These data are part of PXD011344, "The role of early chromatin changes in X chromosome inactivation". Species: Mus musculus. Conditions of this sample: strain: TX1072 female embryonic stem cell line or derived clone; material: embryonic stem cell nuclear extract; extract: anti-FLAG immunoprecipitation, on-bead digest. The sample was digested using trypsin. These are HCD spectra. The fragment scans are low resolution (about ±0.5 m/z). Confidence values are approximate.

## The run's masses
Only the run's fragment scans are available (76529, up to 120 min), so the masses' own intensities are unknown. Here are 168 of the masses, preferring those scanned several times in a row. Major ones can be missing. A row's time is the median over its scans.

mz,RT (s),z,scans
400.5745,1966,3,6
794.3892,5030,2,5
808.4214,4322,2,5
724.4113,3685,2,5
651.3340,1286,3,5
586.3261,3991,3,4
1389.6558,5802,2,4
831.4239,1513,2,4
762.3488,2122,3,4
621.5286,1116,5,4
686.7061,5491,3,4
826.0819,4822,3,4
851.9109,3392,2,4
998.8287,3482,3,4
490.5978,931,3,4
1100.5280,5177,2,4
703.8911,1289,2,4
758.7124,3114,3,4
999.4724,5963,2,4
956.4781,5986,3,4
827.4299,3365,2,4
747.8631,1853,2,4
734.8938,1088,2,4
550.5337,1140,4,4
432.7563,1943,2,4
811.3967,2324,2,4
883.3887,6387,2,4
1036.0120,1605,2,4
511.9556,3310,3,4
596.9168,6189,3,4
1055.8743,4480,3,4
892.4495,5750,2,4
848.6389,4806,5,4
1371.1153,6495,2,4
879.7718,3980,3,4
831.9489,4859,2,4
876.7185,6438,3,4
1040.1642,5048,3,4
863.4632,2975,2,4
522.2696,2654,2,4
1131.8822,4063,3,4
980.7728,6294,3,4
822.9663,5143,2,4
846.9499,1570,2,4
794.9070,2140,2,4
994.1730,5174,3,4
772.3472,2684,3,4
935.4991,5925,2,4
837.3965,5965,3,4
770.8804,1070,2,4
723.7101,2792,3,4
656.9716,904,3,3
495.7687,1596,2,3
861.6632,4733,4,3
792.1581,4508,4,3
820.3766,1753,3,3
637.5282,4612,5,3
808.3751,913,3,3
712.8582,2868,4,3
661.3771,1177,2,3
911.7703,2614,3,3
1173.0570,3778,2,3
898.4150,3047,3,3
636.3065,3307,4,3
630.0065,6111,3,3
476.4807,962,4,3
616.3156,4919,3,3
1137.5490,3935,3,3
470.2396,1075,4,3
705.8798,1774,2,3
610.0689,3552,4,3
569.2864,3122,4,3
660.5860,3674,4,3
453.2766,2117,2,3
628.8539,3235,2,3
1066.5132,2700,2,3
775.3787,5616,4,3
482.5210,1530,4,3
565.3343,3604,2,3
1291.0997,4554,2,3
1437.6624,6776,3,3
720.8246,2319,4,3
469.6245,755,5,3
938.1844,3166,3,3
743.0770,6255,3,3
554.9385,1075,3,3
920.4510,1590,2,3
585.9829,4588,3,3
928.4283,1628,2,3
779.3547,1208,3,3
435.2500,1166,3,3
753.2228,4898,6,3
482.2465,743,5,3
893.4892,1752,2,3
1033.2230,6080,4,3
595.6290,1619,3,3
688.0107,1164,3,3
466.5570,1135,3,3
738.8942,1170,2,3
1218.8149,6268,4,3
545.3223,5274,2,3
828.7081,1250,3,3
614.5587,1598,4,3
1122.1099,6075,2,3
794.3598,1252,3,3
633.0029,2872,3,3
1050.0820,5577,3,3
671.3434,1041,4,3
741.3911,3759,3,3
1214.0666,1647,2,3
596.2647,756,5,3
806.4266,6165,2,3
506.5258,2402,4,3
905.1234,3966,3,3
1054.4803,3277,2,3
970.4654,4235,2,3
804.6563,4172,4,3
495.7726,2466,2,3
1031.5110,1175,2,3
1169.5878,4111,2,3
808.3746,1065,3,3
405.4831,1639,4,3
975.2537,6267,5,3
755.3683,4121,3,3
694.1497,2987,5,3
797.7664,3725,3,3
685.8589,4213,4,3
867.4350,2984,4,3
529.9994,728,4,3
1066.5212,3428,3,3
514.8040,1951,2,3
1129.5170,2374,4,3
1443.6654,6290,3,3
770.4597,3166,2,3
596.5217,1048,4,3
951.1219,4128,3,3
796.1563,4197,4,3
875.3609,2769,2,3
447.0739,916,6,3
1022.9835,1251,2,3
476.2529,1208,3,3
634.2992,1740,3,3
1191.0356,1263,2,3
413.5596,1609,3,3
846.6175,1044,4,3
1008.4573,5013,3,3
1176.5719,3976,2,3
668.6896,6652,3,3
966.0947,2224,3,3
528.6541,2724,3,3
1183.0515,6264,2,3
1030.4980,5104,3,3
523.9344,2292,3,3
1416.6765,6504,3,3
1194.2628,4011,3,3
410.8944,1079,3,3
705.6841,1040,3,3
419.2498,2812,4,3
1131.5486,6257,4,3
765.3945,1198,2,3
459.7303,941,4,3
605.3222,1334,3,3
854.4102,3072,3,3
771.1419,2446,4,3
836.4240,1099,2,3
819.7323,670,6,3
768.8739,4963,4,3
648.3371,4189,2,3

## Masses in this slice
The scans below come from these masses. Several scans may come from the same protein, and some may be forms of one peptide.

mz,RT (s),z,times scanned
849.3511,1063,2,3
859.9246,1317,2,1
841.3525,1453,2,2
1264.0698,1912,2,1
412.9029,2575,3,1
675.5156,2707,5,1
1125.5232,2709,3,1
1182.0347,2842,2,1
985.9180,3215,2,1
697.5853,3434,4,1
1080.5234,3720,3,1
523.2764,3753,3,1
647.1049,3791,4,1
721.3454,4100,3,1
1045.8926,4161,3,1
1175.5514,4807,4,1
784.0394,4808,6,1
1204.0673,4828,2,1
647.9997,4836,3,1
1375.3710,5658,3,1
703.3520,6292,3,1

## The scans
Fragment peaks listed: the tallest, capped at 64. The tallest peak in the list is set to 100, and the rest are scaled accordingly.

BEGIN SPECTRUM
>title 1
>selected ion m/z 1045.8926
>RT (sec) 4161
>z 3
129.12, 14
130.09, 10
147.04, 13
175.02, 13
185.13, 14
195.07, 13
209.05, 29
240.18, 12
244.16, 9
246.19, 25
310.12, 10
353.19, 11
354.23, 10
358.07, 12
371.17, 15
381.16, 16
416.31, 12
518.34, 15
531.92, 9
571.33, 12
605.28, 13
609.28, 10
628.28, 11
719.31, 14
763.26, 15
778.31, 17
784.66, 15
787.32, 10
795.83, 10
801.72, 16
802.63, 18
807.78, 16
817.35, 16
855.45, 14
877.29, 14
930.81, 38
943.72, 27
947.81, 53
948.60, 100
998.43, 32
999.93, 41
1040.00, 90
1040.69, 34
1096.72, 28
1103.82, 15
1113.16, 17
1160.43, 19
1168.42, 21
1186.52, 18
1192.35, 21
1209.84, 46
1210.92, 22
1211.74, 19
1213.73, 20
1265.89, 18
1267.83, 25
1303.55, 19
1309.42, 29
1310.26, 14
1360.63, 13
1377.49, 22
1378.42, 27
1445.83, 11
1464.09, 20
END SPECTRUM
First choice: HATAHSLVLVDELGRGTATFDGTAIANAVVK via the M+1 peak
Reliability: 0.75
Other possibilities: HATAHSLVLVDELGRGTATFDGTAIAN(deam)AVVK - 0.10; something unlisted - 0.15
Identified fragments for the first candidate: 129.12 y1-H2O; 147.04 y1; 209.05 b2; 246.19 y2; 310.12 b3; 353.19 a4; 381.16 b4; 416.31 y4; 518.34 b5; 605.28 b6; 817.35 b8; 943.72 y10; 999.93 y30 3+; 1040.00 p-H2O 3+; 1096.72 b21 2+; 1265.89 y25 2+; 1267.83 b25 2+; 1303.55 b26 2+; 1309.42 y26 2+; 1360.63 b27 2+ or y14-NH3; 1464.09 y29 2+

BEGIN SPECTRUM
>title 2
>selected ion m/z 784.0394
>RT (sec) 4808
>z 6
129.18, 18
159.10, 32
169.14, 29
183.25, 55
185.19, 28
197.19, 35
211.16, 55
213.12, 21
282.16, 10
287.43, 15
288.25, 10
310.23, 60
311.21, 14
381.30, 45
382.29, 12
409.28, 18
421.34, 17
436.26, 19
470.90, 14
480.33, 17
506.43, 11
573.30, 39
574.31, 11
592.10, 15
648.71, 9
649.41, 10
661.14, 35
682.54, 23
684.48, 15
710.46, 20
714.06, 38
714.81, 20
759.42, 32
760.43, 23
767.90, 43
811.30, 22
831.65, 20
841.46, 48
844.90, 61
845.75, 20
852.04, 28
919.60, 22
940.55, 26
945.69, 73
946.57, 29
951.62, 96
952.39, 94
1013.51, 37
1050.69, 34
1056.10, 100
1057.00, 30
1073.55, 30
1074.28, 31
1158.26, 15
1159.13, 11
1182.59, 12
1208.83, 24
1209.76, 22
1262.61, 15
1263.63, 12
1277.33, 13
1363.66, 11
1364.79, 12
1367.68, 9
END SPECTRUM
First choice: VPLVAPEDLRDDVIENAPTTHTEEYSGEEKTWMWWHNFR via the M+1 peak
Reliability: 0.80
Other possibilities: VPLVAPEDLRDDVIEN(deam)APTTHTEEYSGEEKTWMWWHNFR - 0.05; something unlisted - 0.15
Identified fragments for the first candidate: 159.10 immonium W; 169.14 a2; 197.19 b2; 287.43 y4 2+; 310.23 b3; 381.30 a4; 409.28 b4; 436.26 y3; 480.33 b5; 573.30 y4; 574.31 y4 isotope; 661.14 b12 2+; 682.54 y9 2+; 710.46 b13 2+; 759.42 y5; 831.65 b15 2+; 852.04 y19 3+; 951.62 y22 3+; 1013.51 y24 3+; 1073.55 b20 2+; 1158.26 y17 2+; 1262.61 y8; 1263.63 y8 isotope; 1277.33 y19 2+; 1363.66 y9

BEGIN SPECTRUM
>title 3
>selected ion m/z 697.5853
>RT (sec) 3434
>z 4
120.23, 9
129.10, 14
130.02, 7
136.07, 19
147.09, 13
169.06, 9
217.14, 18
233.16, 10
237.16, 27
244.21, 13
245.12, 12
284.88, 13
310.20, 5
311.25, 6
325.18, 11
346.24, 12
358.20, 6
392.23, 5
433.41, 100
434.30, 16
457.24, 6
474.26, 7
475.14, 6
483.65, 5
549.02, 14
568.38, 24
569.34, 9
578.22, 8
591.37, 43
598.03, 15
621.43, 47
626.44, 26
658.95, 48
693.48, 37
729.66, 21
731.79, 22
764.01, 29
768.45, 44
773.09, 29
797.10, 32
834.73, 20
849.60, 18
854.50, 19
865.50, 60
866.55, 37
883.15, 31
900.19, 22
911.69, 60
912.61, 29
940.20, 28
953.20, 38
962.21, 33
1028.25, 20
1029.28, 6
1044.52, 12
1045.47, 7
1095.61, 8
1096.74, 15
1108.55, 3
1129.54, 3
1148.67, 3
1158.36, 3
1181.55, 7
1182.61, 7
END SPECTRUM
First choice: GSPYRESPLGHFESYGGTPFFQAQK
Reliability: 0.99
Identified fragments: 120.23 immonium F; 129.10 y1-H2O; 136.07 immonium Y; 147.09 y1; 311.25 y5 2+; 346.24 y3; 433.41 y7 2+; 457.24 y4-NH3; 474.26 y4; 483.65 y8 2+; 591.37 b11 2+; 621.43 y5; 693.48 p-H2O 4+; 729.66 b13 2+; 764.01 b14-H2O 2+; 768.45 y6; 773.09 b14 2+; 849.60 y22 3+; 854.50 b15 2+; 865.50 y7; 866.55 y7 isotope; 883.15 b16 2+; 911.69 b17 2+; 953.20 b18-H2O 2+; 962.21 b18 2+; 1044.52 b10; 1045.47 b10 isotope; 1148.67 b21-H2O 2+; 1181.55 b11

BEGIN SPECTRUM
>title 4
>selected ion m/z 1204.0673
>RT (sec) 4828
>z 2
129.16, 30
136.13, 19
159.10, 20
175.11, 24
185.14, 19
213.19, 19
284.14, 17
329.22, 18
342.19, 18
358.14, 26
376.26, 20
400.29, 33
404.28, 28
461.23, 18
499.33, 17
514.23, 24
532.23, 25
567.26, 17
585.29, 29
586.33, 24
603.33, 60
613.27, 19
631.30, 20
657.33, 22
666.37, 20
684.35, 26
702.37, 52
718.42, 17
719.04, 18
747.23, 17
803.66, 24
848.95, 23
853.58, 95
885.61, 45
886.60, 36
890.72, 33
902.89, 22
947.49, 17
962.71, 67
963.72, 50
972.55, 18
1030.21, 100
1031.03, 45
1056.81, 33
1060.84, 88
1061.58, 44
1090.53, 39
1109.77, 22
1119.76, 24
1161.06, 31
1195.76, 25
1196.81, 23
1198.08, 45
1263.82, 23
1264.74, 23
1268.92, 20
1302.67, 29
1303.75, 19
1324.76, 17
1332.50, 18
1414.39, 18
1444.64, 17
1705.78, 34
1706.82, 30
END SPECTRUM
First choice: ASSSAQAVPPSSCDFSPGDLVWAK
Reliability: 0.90
Identified fragments: 129.16 y1-H2O; 376.26 a5; 404.28 y3 or b5; 514.23 b6-H2O; 532.23 b6; 585.29 b7-H2O; 603.33 b7; 684.35 b8-H2O; 702.37 b8; 853.58 y16 2+; 885.61 y8; 902.89 y17 2+; 972.55 y9; 1119.76 y10; 1705.78 y16; 1706.82 y16 isotope

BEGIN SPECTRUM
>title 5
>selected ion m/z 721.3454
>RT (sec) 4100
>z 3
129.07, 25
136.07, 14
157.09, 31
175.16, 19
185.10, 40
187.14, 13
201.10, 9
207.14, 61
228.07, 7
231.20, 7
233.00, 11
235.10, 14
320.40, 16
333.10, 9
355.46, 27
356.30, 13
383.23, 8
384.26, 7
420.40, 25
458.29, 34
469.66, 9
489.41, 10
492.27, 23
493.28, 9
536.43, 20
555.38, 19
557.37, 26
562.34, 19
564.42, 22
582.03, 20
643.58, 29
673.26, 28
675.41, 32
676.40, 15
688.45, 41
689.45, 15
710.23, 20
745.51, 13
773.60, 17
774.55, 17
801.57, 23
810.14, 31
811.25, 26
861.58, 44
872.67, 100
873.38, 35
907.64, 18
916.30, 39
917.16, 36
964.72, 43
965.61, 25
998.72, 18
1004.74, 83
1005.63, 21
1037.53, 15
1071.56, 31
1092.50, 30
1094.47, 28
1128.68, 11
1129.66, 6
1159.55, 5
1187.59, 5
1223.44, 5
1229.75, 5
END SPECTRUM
First choice: SFPSPTQCS(-h2o)H(ox)CTSLMVGLIR
Reliability: 0.30
Other possibilities: SFPSPTQCS(-h2o)HCTSLM(ox)VGLIR - 0.25; SFPSP(ox)TQCS(-h2o)HCTSLMVGLIR - 0.15; SFPSPT(-h2o)QCSHCTSLM(ox)VGLIR - 0.10; something unlisted - 0.20
Positional isomers that this scan does not fully resolve.
Identified fragments for the first candidate: 157.09 y1-H2O; 175.16 y1; 207.14 a2; 235.10 b2; 383.23 y3-H2O; 458.29 y4; 557.37 y5; 582.03 y16 3+; 643.58 y18 3+; 688.45 y6; 689.45 y6 isotope; 773.60 y14 2+; 801.57 y7; 872.67 y16 2+; 916.30 y17 2+; 964.72 y18 2+; 1092.50 y10

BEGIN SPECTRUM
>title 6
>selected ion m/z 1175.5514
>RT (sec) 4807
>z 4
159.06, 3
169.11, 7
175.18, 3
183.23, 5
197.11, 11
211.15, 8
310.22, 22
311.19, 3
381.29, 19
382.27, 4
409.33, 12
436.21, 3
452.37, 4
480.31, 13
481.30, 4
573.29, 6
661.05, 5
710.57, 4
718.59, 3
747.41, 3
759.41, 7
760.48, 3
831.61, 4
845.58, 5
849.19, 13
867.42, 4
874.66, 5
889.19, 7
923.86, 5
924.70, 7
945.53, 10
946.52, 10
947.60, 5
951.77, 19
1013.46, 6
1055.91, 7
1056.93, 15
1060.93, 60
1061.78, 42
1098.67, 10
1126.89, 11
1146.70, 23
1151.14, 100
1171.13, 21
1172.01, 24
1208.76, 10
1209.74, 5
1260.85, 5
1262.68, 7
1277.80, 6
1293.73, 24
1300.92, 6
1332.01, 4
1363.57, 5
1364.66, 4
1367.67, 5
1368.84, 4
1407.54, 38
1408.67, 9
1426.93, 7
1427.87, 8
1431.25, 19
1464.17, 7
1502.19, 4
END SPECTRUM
First choice: VPLVAPEDLRDDVIEN(deam)APTTHTEEYSGEEKTWMWWHNFR
Reliability: 0.50
Other possibilities: VPLVAPEDLRDDVIENAPTTHTEEYSGEEKTWMWWHNFR via the M+1 peak - 0.10; VPLVAPEDLR(cit)DDVIENAPTTHTEEYSGEEKTWMWWHNFR - 0.05; something unlisted - 0.35
Identified fragments for the first candidate: 159.06 immonium W; 169.11 a2; 175.18 y1; 197.11 b2; 310.22 b3; 381.29 a4; 409.33 b4; 436.21 y3; 452.37 a5; 480.31 b5; 481.30 b5 isotope; 573.29 y4; 661.05 b12 2+; 710.57 b13 2+; 759.41 y5; 760.48 y5 isotope; 831.61 b15 2+; 889.19 b16 2+; 924.70 b17 2+; 945.53 y6; 951.77 y22 3+; 1146.70 b31 3+; 1171.13 p-H2O 4+; 1208.76 y18 2+ or b32 3+; 1262.68 y8; 1293.73 y31 3+; 1363.57 y9; 1364.66 y9 isotope; 1407.54 y34 3+; 1426.93 y22 2+; 1431.25 y35 3+

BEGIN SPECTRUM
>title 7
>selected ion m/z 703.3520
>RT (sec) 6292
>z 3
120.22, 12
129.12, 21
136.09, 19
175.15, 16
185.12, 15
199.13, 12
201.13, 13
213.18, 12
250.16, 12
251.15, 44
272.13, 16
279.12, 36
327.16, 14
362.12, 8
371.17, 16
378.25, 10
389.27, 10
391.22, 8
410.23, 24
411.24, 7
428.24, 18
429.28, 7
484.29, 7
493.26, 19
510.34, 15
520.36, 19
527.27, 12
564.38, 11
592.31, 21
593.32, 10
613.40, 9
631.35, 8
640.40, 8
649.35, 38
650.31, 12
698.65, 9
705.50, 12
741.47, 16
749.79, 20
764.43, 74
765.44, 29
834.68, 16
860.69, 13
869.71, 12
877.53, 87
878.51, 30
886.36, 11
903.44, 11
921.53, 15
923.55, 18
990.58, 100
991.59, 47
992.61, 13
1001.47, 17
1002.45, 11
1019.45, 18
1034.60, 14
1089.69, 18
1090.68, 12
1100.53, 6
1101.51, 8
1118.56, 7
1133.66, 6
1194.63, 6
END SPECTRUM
First choice: MFVDVPDNTVILDEMTLR
Reliability: 0.99
Identified fragments: 120.22 immonium F; 175.15 y1; 251.15 a2; 279.12 b2; 378.25 b3; 389.27 y3; 493.26 b4; 510.34 b9 2+; 520.36 y4; 592.31 b5; 593.32 b5 isotope; 631.35 y5-H2O; 649.35 y5; 650.31 y5 isotope; 764.43 y6; 765.44 y6 isotope; 860.69 b15 2+; 877.53 y7; 878.51 y7 isotope; 990.58 y8; 991.59 y8 isotope; 1001.47 b9-H2O; 1002.45 b9-H2O isotope; 1019.45 b9; 1089.69 y9; 1090.68 y9 isotope; 1100.53 b10-H2O; 1101.51 b10-NH3; 1118.56 b10

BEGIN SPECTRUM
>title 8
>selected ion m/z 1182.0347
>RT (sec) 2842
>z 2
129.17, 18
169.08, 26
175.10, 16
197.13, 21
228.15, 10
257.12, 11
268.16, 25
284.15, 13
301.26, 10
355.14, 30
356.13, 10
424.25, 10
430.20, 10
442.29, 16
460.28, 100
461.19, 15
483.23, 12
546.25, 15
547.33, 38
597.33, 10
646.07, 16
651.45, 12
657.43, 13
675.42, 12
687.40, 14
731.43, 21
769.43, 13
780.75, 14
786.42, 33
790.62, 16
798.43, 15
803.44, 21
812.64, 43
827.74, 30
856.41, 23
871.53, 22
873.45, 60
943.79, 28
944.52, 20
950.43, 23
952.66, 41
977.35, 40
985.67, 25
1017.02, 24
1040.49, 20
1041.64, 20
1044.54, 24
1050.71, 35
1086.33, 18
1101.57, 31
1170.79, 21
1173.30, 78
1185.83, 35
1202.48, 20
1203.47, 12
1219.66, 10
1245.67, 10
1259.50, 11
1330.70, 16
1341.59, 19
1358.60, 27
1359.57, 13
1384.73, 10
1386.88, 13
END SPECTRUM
First choice: QGADREESPMTGVCVQQSPVASS
Reliability: 0.99
Identified fragments: 169.08 b2-NH3; 175.10 y2-H2O; 257.12 b3; 355.14 b4-NH3; 356.13 b4-NH3 isotope; 442.29 y5-H2O; 460.28 y5; 461.19 y5 isotope; 547.33 y6; 657.43 b6; 675.42 y7; 731.43 b14 2+; 769.43 b7-NH3; 786.42 b7; 803.44 y8; 856.41 b8-NH3; 873.45 b8; 952.66 b18 2+; 1050.71 b20 2+; 1101.57 b10; 1173.30 p-H2O 2+; 1202.48 b11; 1203.47 b11 isotope; 1245.67 y13-NH3; 1259.50 b12; 1330.70 a13; 1341.59 b13-NH3; 1358.60 b13; 1359.57 b13 isotope

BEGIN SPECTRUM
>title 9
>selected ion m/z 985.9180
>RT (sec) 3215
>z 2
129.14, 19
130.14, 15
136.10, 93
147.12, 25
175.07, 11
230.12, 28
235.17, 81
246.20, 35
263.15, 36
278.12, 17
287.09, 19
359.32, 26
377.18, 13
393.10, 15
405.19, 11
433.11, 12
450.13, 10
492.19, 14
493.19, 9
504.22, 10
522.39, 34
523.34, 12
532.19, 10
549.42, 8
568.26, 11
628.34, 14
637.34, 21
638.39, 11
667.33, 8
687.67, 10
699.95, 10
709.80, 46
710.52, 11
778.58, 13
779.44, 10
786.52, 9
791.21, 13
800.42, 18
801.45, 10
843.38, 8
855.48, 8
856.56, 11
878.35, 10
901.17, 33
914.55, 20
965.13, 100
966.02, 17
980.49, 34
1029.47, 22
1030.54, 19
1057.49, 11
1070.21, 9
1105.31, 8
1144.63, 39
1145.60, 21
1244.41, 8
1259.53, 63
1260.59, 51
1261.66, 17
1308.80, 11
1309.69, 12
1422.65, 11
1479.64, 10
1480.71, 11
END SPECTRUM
First choice: VYNDGYDDDNYDYIVK
Reliability: 0.99
Identified fragments: 129.14 y1-H2O; 136.10 immonium Y; 147.12 y1; 235.17 a2; 246.20 y2; 263.15 b2; 359.32 y3; 377.18 b3; 492.19 b4; 522.39 y4; 523.34 y4 isotope; 532.19 b5-NH3; 637.34 y5; 638.39 y5 isotope; 800.42 y6; 801.45 y6 isotope; 914.55 y7; 1029.47 y8; 1057.49 b9; 1144.63 y9; 1145.60 y9 isotope; 1259.53 y10; 1260.59 y10 isotope; 1422.65 y11; 1479.64 y12; 1480.71 y12 isotope

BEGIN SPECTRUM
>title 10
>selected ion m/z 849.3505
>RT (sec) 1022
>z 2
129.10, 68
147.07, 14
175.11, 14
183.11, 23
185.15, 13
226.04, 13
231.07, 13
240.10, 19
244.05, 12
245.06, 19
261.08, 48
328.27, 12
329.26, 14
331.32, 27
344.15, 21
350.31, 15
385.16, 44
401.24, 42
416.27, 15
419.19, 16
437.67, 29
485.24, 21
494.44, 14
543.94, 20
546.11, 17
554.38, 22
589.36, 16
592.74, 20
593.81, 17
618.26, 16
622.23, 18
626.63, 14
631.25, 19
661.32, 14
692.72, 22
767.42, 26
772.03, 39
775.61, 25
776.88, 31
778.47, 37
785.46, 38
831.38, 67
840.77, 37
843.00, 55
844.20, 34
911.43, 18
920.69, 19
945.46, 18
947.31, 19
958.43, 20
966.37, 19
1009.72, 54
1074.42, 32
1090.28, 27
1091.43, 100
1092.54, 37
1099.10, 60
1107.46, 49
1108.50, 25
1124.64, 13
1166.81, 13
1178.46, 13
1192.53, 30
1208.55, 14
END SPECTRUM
First choice: (ac)-AM(ox)TGSTPCSSMSNHTK
Reliability: 0.90
Identified fragments: 129.10 y1-H2O; 147.07 y1; 231.07 y2-NH3; 261.08 b2; 344.15 b3-H2O; 385.16 y3; 401.24 b4-H2O; 419.19 b4; 589.36 b6-H2O; 1091.43 y10; 1092.54 y10 isotope; 1192.53 y11

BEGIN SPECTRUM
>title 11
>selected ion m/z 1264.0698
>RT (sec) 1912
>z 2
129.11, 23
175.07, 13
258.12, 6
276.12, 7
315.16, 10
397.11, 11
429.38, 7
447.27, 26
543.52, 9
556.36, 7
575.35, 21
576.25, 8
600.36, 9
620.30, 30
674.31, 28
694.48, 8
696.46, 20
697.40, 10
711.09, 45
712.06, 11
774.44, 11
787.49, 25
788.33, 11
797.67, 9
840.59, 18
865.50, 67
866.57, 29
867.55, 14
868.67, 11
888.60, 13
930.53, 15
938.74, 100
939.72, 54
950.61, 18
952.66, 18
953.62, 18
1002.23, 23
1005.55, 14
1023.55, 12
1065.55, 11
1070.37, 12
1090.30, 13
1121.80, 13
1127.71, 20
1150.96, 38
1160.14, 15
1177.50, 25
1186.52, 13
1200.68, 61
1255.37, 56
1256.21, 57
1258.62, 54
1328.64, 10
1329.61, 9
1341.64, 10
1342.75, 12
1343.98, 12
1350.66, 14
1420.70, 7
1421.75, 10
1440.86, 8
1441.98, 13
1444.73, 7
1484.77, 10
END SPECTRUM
First choice: KVYNDGYDDDNYDYIVKNGEK
Reliability: 0.99
Identified fragments: 129.11 y1-H2O; 258.12 y2-H2O; 276.12 y2; 315.16 y3-H2O; 429.38 y4-H2O; 447.27 y4; 575.35 y5; 576.25 y5 isotope; 620.30 b5; 674.31 y6; 787.49 y7; 788.33 y7 isotope; 950.61 y8; 1065.55 y9; 1070.37 b9; 1150.96 y19 2+; 1255.37 p-H2O 2+; 1342.75 y11; 1444.73 b12-H2O

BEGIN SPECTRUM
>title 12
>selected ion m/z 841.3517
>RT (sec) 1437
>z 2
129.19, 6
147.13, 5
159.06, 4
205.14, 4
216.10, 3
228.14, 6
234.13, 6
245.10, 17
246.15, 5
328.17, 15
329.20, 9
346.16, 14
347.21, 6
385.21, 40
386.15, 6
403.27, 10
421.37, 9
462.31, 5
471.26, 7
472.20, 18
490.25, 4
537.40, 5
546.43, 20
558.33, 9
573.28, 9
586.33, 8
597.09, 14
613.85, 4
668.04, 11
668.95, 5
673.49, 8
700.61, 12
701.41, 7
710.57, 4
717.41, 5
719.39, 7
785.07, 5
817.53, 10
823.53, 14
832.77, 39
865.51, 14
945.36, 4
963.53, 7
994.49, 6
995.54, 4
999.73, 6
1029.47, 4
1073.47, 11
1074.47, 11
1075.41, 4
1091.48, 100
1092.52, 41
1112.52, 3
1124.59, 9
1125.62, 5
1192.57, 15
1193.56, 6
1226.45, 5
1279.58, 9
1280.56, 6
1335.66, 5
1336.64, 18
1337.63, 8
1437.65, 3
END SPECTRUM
Against scan 10, this peptide measures about 16.00 Da lighter. The peaks in common include scan 10's y1, y3, y10 and y11. Shifted by that mass: that scan's b2 to 245.10, b4 to 403.27.
First choice: (ac)-AMTGSTPCSSMSNHTK
Reliability: 0.99
Identified fragments: 129.19 y1-H2O; 147.13 y1; 228.14 b2-NH3; 245.10 b2; 328.17 b3-H2O; 346.16 b3; 385.21 y3; 403.27 b4; 462.31 a5; 472.20 b5-H2O; 490.25 b5; 546.43 y10 2+; 573.28 b6-H2O; 586.33 y5; 597.09 y11 2+; 717.41 y6; 719.39 y14 2+; 785.07 y15 2+; 832.77 p-H2O 2+; 994.49 y9; 995.54 y9 isotope; 1073.47 y10-H2O; 1074.47 y10-NH3; 1075.41 y10-NH3 isotope; 1091.48 y10; 1092.52 y10 isotope; 1192.57 y11; 1193.56 y11 isotope; 1279.58 y12; 1336.64 y13; 1337.63 y13 isotope; 1437.65 y14

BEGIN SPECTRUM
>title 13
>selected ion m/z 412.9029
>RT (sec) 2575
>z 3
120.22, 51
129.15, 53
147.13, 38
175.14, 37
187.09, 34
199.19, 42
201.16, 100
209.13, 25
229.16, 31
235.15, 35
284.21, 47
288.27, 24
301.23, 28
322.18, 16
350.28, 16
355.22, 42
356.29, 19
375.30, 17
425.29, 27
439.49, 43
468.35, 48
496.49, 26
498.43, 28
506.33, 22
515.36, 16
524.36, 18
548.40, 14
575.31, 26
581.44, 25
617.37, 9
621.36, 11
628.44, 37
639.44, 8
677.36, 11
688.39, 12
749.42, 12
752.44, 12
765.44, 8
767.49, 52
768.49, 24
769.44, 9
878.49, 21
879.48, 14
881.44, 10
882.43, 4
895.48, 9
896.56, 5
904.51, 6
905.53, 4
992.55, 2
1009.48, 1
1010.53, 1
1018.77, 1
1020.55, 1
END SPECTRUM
First choice: LDLQGELLAHK
Reliability: 0.99
Identified fragments: 129.15 y1-H2O; 147.13 y1; 201.16 a2; 229.16 b2; 284.21 y2; 355.22 y3; 375.30 y7-H2O 2+ or y10 3+; 468.35 y4; 581.44 y5; 639.44 b6-NH3; 749.42 y7-H2O; 752.44 b7-NH3; 767.49 y7; 768.49 y7 isotope; 878.49 y8-NH3; 879.48 y8-NH3 isotope; 895.48 y8; 896.56 y8 isotope

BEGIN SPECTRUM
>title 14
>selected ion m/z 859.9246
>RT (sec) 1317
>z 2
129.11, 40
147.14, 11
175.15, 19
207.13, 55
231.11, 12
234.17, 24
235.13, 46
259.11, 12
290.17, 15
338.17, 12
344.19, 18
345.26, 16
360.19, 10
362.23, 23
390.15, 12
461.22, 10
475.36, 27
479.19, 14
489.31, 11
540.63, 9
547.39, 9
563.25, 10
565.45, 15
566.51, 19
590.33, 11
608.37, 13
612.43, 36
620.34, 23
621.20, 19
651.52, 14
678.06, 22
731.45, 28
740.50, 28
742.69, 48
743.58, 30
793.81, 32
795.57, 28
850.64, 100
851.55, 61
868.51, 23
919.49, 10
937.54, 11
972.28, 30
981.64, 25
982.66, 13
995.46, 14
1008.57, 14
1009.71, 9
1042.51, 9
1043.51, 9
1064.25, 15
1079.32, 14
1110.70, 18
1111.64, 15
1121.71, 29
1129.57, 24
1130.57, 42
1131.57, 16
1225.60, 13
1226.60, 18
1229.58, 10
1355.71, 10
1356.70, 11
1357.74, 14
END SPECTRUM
First choice: SFEDEEIQKHLQSK via the M+1 peak
Reliability: 0.99
Identified fragments: 129.11 y1-H2O; 147.14 y1; 207.13 a2; 234.17 y2; 235.13 b2; 362.23 y3; 461.22 b4-H2O; 475.36 y4; 479.19 b4; 590.33 b5-H2O; 608.37 b5; 612.43 y5; 620.34 y10 2+; 678.06 y11 2+; 740.50 y6; 742.69 y12 2+; 850.64 p-H2O 2+; 868.51 y7; 981.64 y8; 982.66 y8 isotope; 1110.70 y9; 1111.64 y9 isotope; 1225.60 b10-H2O; 1226.60 b10-NH3; 1356.70 b11

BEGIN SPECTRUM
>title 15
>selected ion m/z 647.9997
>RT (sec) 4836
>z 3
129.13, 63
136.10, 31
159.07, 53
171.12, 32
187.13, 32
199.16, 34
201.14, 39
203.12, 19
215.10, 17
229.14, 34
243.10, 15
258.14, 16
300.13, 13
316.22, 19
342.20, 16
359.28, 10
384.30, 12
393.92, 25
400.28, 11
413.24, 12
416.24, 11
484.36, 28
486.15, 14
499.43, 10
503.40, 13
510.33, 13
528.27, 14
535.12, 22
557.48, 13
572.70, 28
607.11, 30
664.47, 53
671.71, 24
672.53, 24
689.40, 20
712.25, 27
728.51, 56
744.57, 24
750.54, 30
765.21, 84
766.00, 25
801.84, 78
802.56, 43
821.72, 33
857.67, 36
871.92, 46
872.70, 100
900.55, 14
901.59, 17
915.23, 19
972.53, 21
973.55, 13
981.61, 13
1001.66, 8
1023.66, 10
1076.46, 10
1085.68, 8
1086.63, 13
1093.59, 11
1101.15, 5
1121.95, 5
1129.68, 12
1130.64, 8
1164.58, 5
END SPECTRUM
First choice: not identified

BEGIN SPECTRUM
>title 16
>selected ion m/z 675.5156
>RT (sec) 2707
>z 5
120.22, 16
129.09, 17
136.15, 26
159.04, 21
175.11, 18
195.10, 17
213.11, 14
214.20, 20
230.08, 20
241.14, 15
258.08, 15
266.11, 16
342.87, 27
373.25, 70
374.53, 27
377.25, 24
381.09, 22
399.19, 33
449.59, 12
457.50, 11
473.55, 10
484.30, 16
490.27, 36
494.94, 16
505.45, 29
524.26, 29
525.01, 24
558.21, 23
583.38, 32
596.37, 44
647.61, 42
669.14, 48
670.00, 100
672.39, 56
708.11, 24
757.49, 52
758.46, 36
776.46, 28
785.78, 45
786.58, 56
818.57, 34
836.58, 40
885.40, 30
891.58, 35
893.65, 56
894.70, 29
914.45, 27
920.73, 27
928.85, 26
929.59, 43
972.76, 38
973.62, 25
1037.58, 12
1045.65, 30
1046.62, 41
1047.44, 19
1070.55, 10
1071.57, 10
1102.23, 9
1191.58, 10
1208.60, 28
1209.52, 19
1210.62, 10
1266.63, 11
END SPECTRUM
First choice: QETGIAGHPTYQFSANTGPAHYMTEGHLAMR
Reliability: 0.99
Identified fragments: 120.22 immonium F; 136.15 immonium Y; 175.11 y1; 230.08 a2; 241.14 b2-NH3; 258.08 b2; 342.87 y6 2+; 377.25 y3; 490.27 y4; 558.21 y15 3+; 583.38 b6-NH3; 596.37 y16 3+; 672.39 p-H2O 5+; 757.49 y13 2+; 776.46 b8-H2O; 836.58 y15 2+; 891.58 b9; 893.65 y16 2+; 914.45 y8; 928.85 y17 2+; 972.76 y18 2+; 1045.65 y9; 1191.58 y21 2+ or y10-NH3; 1208.60 y10; 1209.52 y10 isotope; 1266.63 b12-NH3

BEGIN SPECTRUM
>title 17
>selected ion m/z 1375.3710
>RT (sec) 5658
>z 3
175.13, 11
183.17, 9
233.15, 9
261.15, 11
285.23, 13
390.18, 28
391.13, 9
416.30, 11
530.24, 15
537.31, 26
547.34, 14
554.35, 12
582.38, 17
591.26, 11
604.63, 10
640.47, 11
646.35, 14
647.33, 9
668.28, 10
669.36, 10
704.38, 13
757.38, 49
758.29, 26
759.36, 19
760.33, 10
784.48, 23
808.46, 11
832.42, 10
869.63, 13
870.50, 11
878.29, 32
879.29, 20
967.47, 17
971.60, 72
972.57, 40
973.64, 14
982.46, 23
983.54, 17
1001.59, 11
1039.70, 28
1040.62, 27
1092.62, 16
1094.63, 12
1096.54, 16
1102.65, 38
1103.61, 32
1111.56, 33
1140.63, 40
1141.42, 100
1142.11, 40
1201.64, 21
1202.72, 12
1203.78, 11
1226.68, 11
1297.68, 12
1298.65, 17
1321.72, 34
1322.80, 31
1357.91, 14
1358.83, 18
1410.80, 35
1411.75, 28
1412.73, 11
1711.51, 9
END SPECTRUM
First choice: RQPSISDQQVSALPYSDQIQQPLTNQVMPDIVMLQR
Reliability: 0.99
Identified fragments: 175.13 y1; 285.23 b2; 416.30 y3; 530.24 y4-NH3; 547.34 y4; 582.38 b5; 646.35 y5; 669.36 b6; 784.48 b7; 878.29 y15 2+; 971.60 y8; 972.57 y8 isotope; 1102.65 y9; 1103.61 y9 isotope; 1201.64 y10; 1202.72 y10 isotope; 1226.68 b11; 1297.68 b12; 1357.91 y23 2+; 1410.80 b13; 1411.75 b13 isotope

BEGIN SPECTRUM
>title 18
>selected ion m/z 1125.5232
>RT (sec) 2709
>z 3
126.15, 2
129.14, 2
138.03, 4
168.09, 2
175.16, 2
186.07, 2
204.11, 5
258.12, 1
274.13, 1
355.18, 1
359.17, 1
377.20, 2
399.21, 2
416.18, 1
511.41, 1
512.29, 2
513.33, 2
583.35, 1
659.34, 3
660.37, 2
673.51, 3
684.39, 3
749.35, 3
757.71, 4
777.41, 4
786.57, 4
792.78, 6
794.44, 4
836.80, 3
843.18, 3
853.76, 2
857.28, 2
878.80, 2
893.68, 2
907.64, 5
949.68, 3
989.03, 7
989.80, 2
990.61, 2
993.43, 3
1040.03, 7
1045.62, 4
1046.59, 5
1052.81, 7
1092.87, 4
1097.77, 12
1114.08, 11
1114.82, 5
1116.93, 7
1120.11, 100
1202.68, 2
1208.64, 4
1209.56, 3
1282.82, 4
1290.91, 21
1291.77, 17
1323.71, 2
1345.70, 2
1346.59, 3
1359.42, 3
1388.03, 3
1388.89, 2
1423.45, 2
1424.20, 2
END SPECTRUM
First choice: QETGIAGHPTYQFSANTGPAHYMTEGHLAMR via the M+1 peak
Reliability: 0.85
Other possibilities: QETGIAGHPTYQFSAN(deam)TGPAHYMTEGHLAMR - 0.15
A deamidated peptide is hard to tell from a heavier isotope of the unmodified one.
Identified fragments for the first candidate: 673.51 y11 2+; 684.39 y6; 794.44 b8; 836.80 y15 2+; 1045.62 y9; 1208.64 y10; 1209.56 y10 isotope; 1290.91 y23 2+; 1359.42 y24 2+; 1388.03 y25 2+; 1423.45 y26 2+

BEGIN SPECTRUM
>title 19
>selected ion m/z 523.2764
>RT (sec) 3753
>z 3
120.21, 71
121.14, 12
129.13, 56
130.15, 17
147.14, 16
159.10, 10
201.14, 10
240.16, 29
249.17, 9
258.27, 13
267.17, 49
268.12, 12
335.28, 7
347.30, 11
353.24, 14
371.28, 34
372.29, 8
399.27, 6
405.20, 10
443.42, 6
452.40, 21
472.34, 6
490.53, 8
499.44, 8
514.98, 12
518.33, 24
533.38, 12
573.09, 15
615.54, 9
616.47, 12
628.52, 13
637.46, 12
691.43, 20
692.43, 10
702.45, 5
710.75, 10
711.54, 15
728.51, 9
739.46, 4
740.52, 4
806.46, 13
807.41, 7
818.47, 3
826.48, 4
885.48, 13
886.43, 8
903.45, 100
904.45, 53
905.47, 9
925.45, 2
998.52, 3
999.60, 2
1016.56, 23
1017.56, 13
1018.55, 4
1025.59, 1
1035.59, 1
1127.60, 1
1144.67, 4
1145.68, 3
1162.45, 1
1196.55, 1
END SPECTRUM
First choice: FFEKLPDGTWSLK
Reliability: 0.99
Identified fragments: 120.21 immonium F; 129.13 y1-H2O; 147.14 y1; 159.10 immonium W; 267.17 a2; 347.30 y3; 443.42 y8-H2O 2+; 452.40 y8 2+; 518.33 b9 2+; 533.38 y4; 573.09 y10 2+; 616.47 y5-H2O; 628.52 y11-H2O 2+; 637.46 y11 2+; 691.43 y6; 692.43 y6 isotope; 711.54 b12 2+; 806.46 y7; 807.41 y7 isotope; 885.48 y8-H2O; 903.45 y8; 904.45 y8 isotope; 998.52 y9-H2O; 999.60 y9-H2O isotope; 1016.56 y9; 1035.59 b9; 1144.67 y10; 1145.68 y10 isotope

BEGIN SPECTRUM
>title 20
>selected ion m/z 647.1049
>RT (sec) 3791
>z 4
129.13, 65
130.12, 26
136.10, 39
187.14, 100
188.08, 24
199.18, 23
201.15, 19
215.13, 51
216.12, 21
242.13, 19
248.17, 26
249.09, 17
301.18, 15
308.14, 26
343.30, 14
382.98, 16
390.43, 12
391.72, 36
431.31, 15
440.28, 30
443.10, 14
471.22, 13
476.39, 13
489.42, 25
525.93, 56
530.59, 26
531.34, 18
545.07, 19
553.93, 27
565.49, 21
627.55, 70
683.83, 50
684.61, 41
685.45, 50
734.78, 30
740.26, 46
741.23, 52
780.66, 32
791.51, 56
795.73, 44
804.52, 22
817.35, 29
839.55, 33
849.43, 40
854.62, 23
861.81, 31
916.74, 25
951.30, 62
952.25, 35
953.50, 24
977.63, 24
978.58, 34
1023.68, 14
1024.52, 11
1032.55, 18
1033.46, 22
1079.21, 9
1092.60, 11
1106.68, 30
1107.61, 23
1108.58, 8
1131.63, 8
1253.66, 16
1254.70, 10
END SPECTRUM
First choice: TLVAHYPPVQILFEKGNLSTETK
Reliability: 0.99
Identified fragments: 129.13 y1-H2O; 136.10 immonium Y; 187.14 a2; 215.13 b2; 248.17 y2; 343.30 b6 2+; 391.72 b7 2+; 440.28 b8 2+; 489.42 y9 2+; 553.93 b10 2+ or y10 2+; 627.55 y11 2+; 683.83 y12 2+; 685.45 b6; 734.78 y19 3+; 740.26 y13 2+ or b13 2+; 791.51 y21 3+; 804.52 y14 2+; 849.43 y8; 951.30 y17 2+; 977.63 y9; 978.58 b9; 1023.68 y18-H2O 2+; 1032.55 y18 2+; 1106.68 b10 or y10; 1253.66 y11; 1254.70 y11 isotope

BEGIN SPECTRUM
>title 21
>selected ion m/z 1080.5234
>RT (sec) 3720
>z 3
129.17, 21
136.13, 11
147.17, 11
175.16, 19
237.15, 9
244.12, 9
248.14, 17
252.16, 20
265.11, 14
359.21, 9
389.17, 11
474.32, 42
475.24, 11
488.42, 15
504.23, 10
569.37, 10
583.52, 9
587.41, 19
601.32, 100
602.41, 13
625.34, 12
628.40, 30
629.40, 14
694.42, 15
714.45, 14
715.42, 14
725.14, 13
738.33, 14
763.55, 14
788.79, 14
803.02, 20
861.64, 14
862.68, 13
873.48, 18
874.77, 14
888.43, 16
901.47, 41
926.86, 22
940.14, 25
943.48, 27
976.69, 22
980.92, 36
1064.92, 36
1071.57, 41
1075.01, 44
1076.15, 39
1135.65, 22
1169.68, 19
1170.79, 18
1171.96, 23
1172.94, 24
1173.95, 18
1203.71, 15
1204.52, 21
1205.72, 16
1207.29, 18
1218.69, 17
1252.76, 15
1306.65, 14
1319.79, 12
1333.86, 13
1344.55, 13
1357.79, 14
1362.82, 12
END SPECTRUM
First choice: NHHVHLYPWSSFDGAEASNFDIKLPETK
Reliability: 0.99
Identified fragments: 129.17 y1-H2O; 136.13 immonium Y; 147.17 y1; 248.14 y2; 252.16 b2; 359.21 y3-H2O; 389.17 b3; 474.32 y4; 475.24 y4 isotope; 569.37 y5-H2O; 587.41 y5; 625.34 b5; 628.40 y17 3+; 715.42 y6; 738.33 b6; 873.48 a7; 901.47 b7; 943.48 y8; 1362.82 y12

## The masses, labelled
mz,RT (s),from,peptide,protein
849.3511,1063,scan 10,(ac)-AM(ox)TGSTPCSSMSNHTK,Stk38
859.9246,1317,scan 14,SFEDEEIQKHLQSK via the M+1 peak,Akap8
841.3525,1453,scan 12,(ac)-AMTGSTPCSSMSNHTK,Stk38
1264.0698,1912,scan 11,KVYNDGYDDDNYDYIVKNGEK,Dyrk1a
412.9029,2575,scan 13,LDLQGELLAHK,Spdl1
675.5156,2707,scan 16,QETGIAGHPTYQFSANTGPAHYMTEGHLAMR,Dyrk1a
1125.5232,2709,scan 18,QETGIAGHPTYQFSANTGPAHYMTEGHLAMR via the M+1 peak,Dyrk1a
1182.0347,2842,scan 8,QGADREESPMTGVCVQQSPVASS,Dyrk1a
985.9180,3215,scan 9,VYNDGYDDDNYDYIVK,Dyrk1a
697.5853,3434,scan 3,GSPYRESPLGHFESYGGTPFFQAQK,Ccser2 (or a close relative)
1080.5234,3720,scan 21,NHHVHLYPWSSFDGAEASNFDIKLPETK,Cdc42bpb
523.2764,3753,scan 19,FFEKLPDGTWSLK,Dyrk1a
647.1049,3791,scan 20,TLVAHYPPVQILFEKGNLSTETK,Msh6
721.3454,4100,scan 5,SFPSPTQCS(-h2o)H(ox)CTSLMVGLIR (only a guess),"Cdc42bpb, if the peptide is right"
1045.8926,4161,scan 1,HATAHSLVLVDELGRGTATFDGTAIANAVVK via the M+1 peak (modification uncertain),Msh6
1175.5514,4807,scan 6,VPLVAPEDLRDDVIEN(deam)APTTHTEEYSGEEKTWMWWHNFR (uncertain),"a variant or close relative of Prmt5, if the peptide is right"
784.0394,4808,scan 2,VPLVAPEDLRDDVIENAPTTHTEEYSGEEKTWMWWHNFR via the M+1 peak (modification uncertain),a variant or close relative of Prmt5
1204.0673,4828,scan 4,ASSSAQAVPPSSCDFSPGDLVWAK,Msh6
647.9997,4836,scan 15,unlabelled,-
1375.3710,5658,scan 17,RQPSISDQQVSALPYSDQIQQPLTNQVMPDIVMLQR,Dyrk1a
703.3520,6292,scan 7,MFVDVPDNTVILDEMTLR,Ccser2 (or a close relative)

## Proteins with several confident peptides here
- Scans 1, 4 and 20: 3 peptides of DNA mismatch repair protein Msh6 (Msh6, P54276). These scans cover residues 76-99, 583-605 and 1201-1231 of its 1358 residues.
- Scans 3 and 7: 2 peptides of Isoform 2 of Serine-rich coiled-coil domain-containing protein 2 (Ccser2, Q3UHI0-2). These scans cover residues 623-665 of its 1038 residues. Each could also come from a close relative.
- Scans 8, 9, 11, 16, 17, 18 and 19: 6 peptides of Dual specificity tyrosine-phosphorylation-regulated kinase 1A (Dyrk1a, Q61214). These scans cover residues 44-79, 134-154, 394-406 and 710-763 of its 763 residues.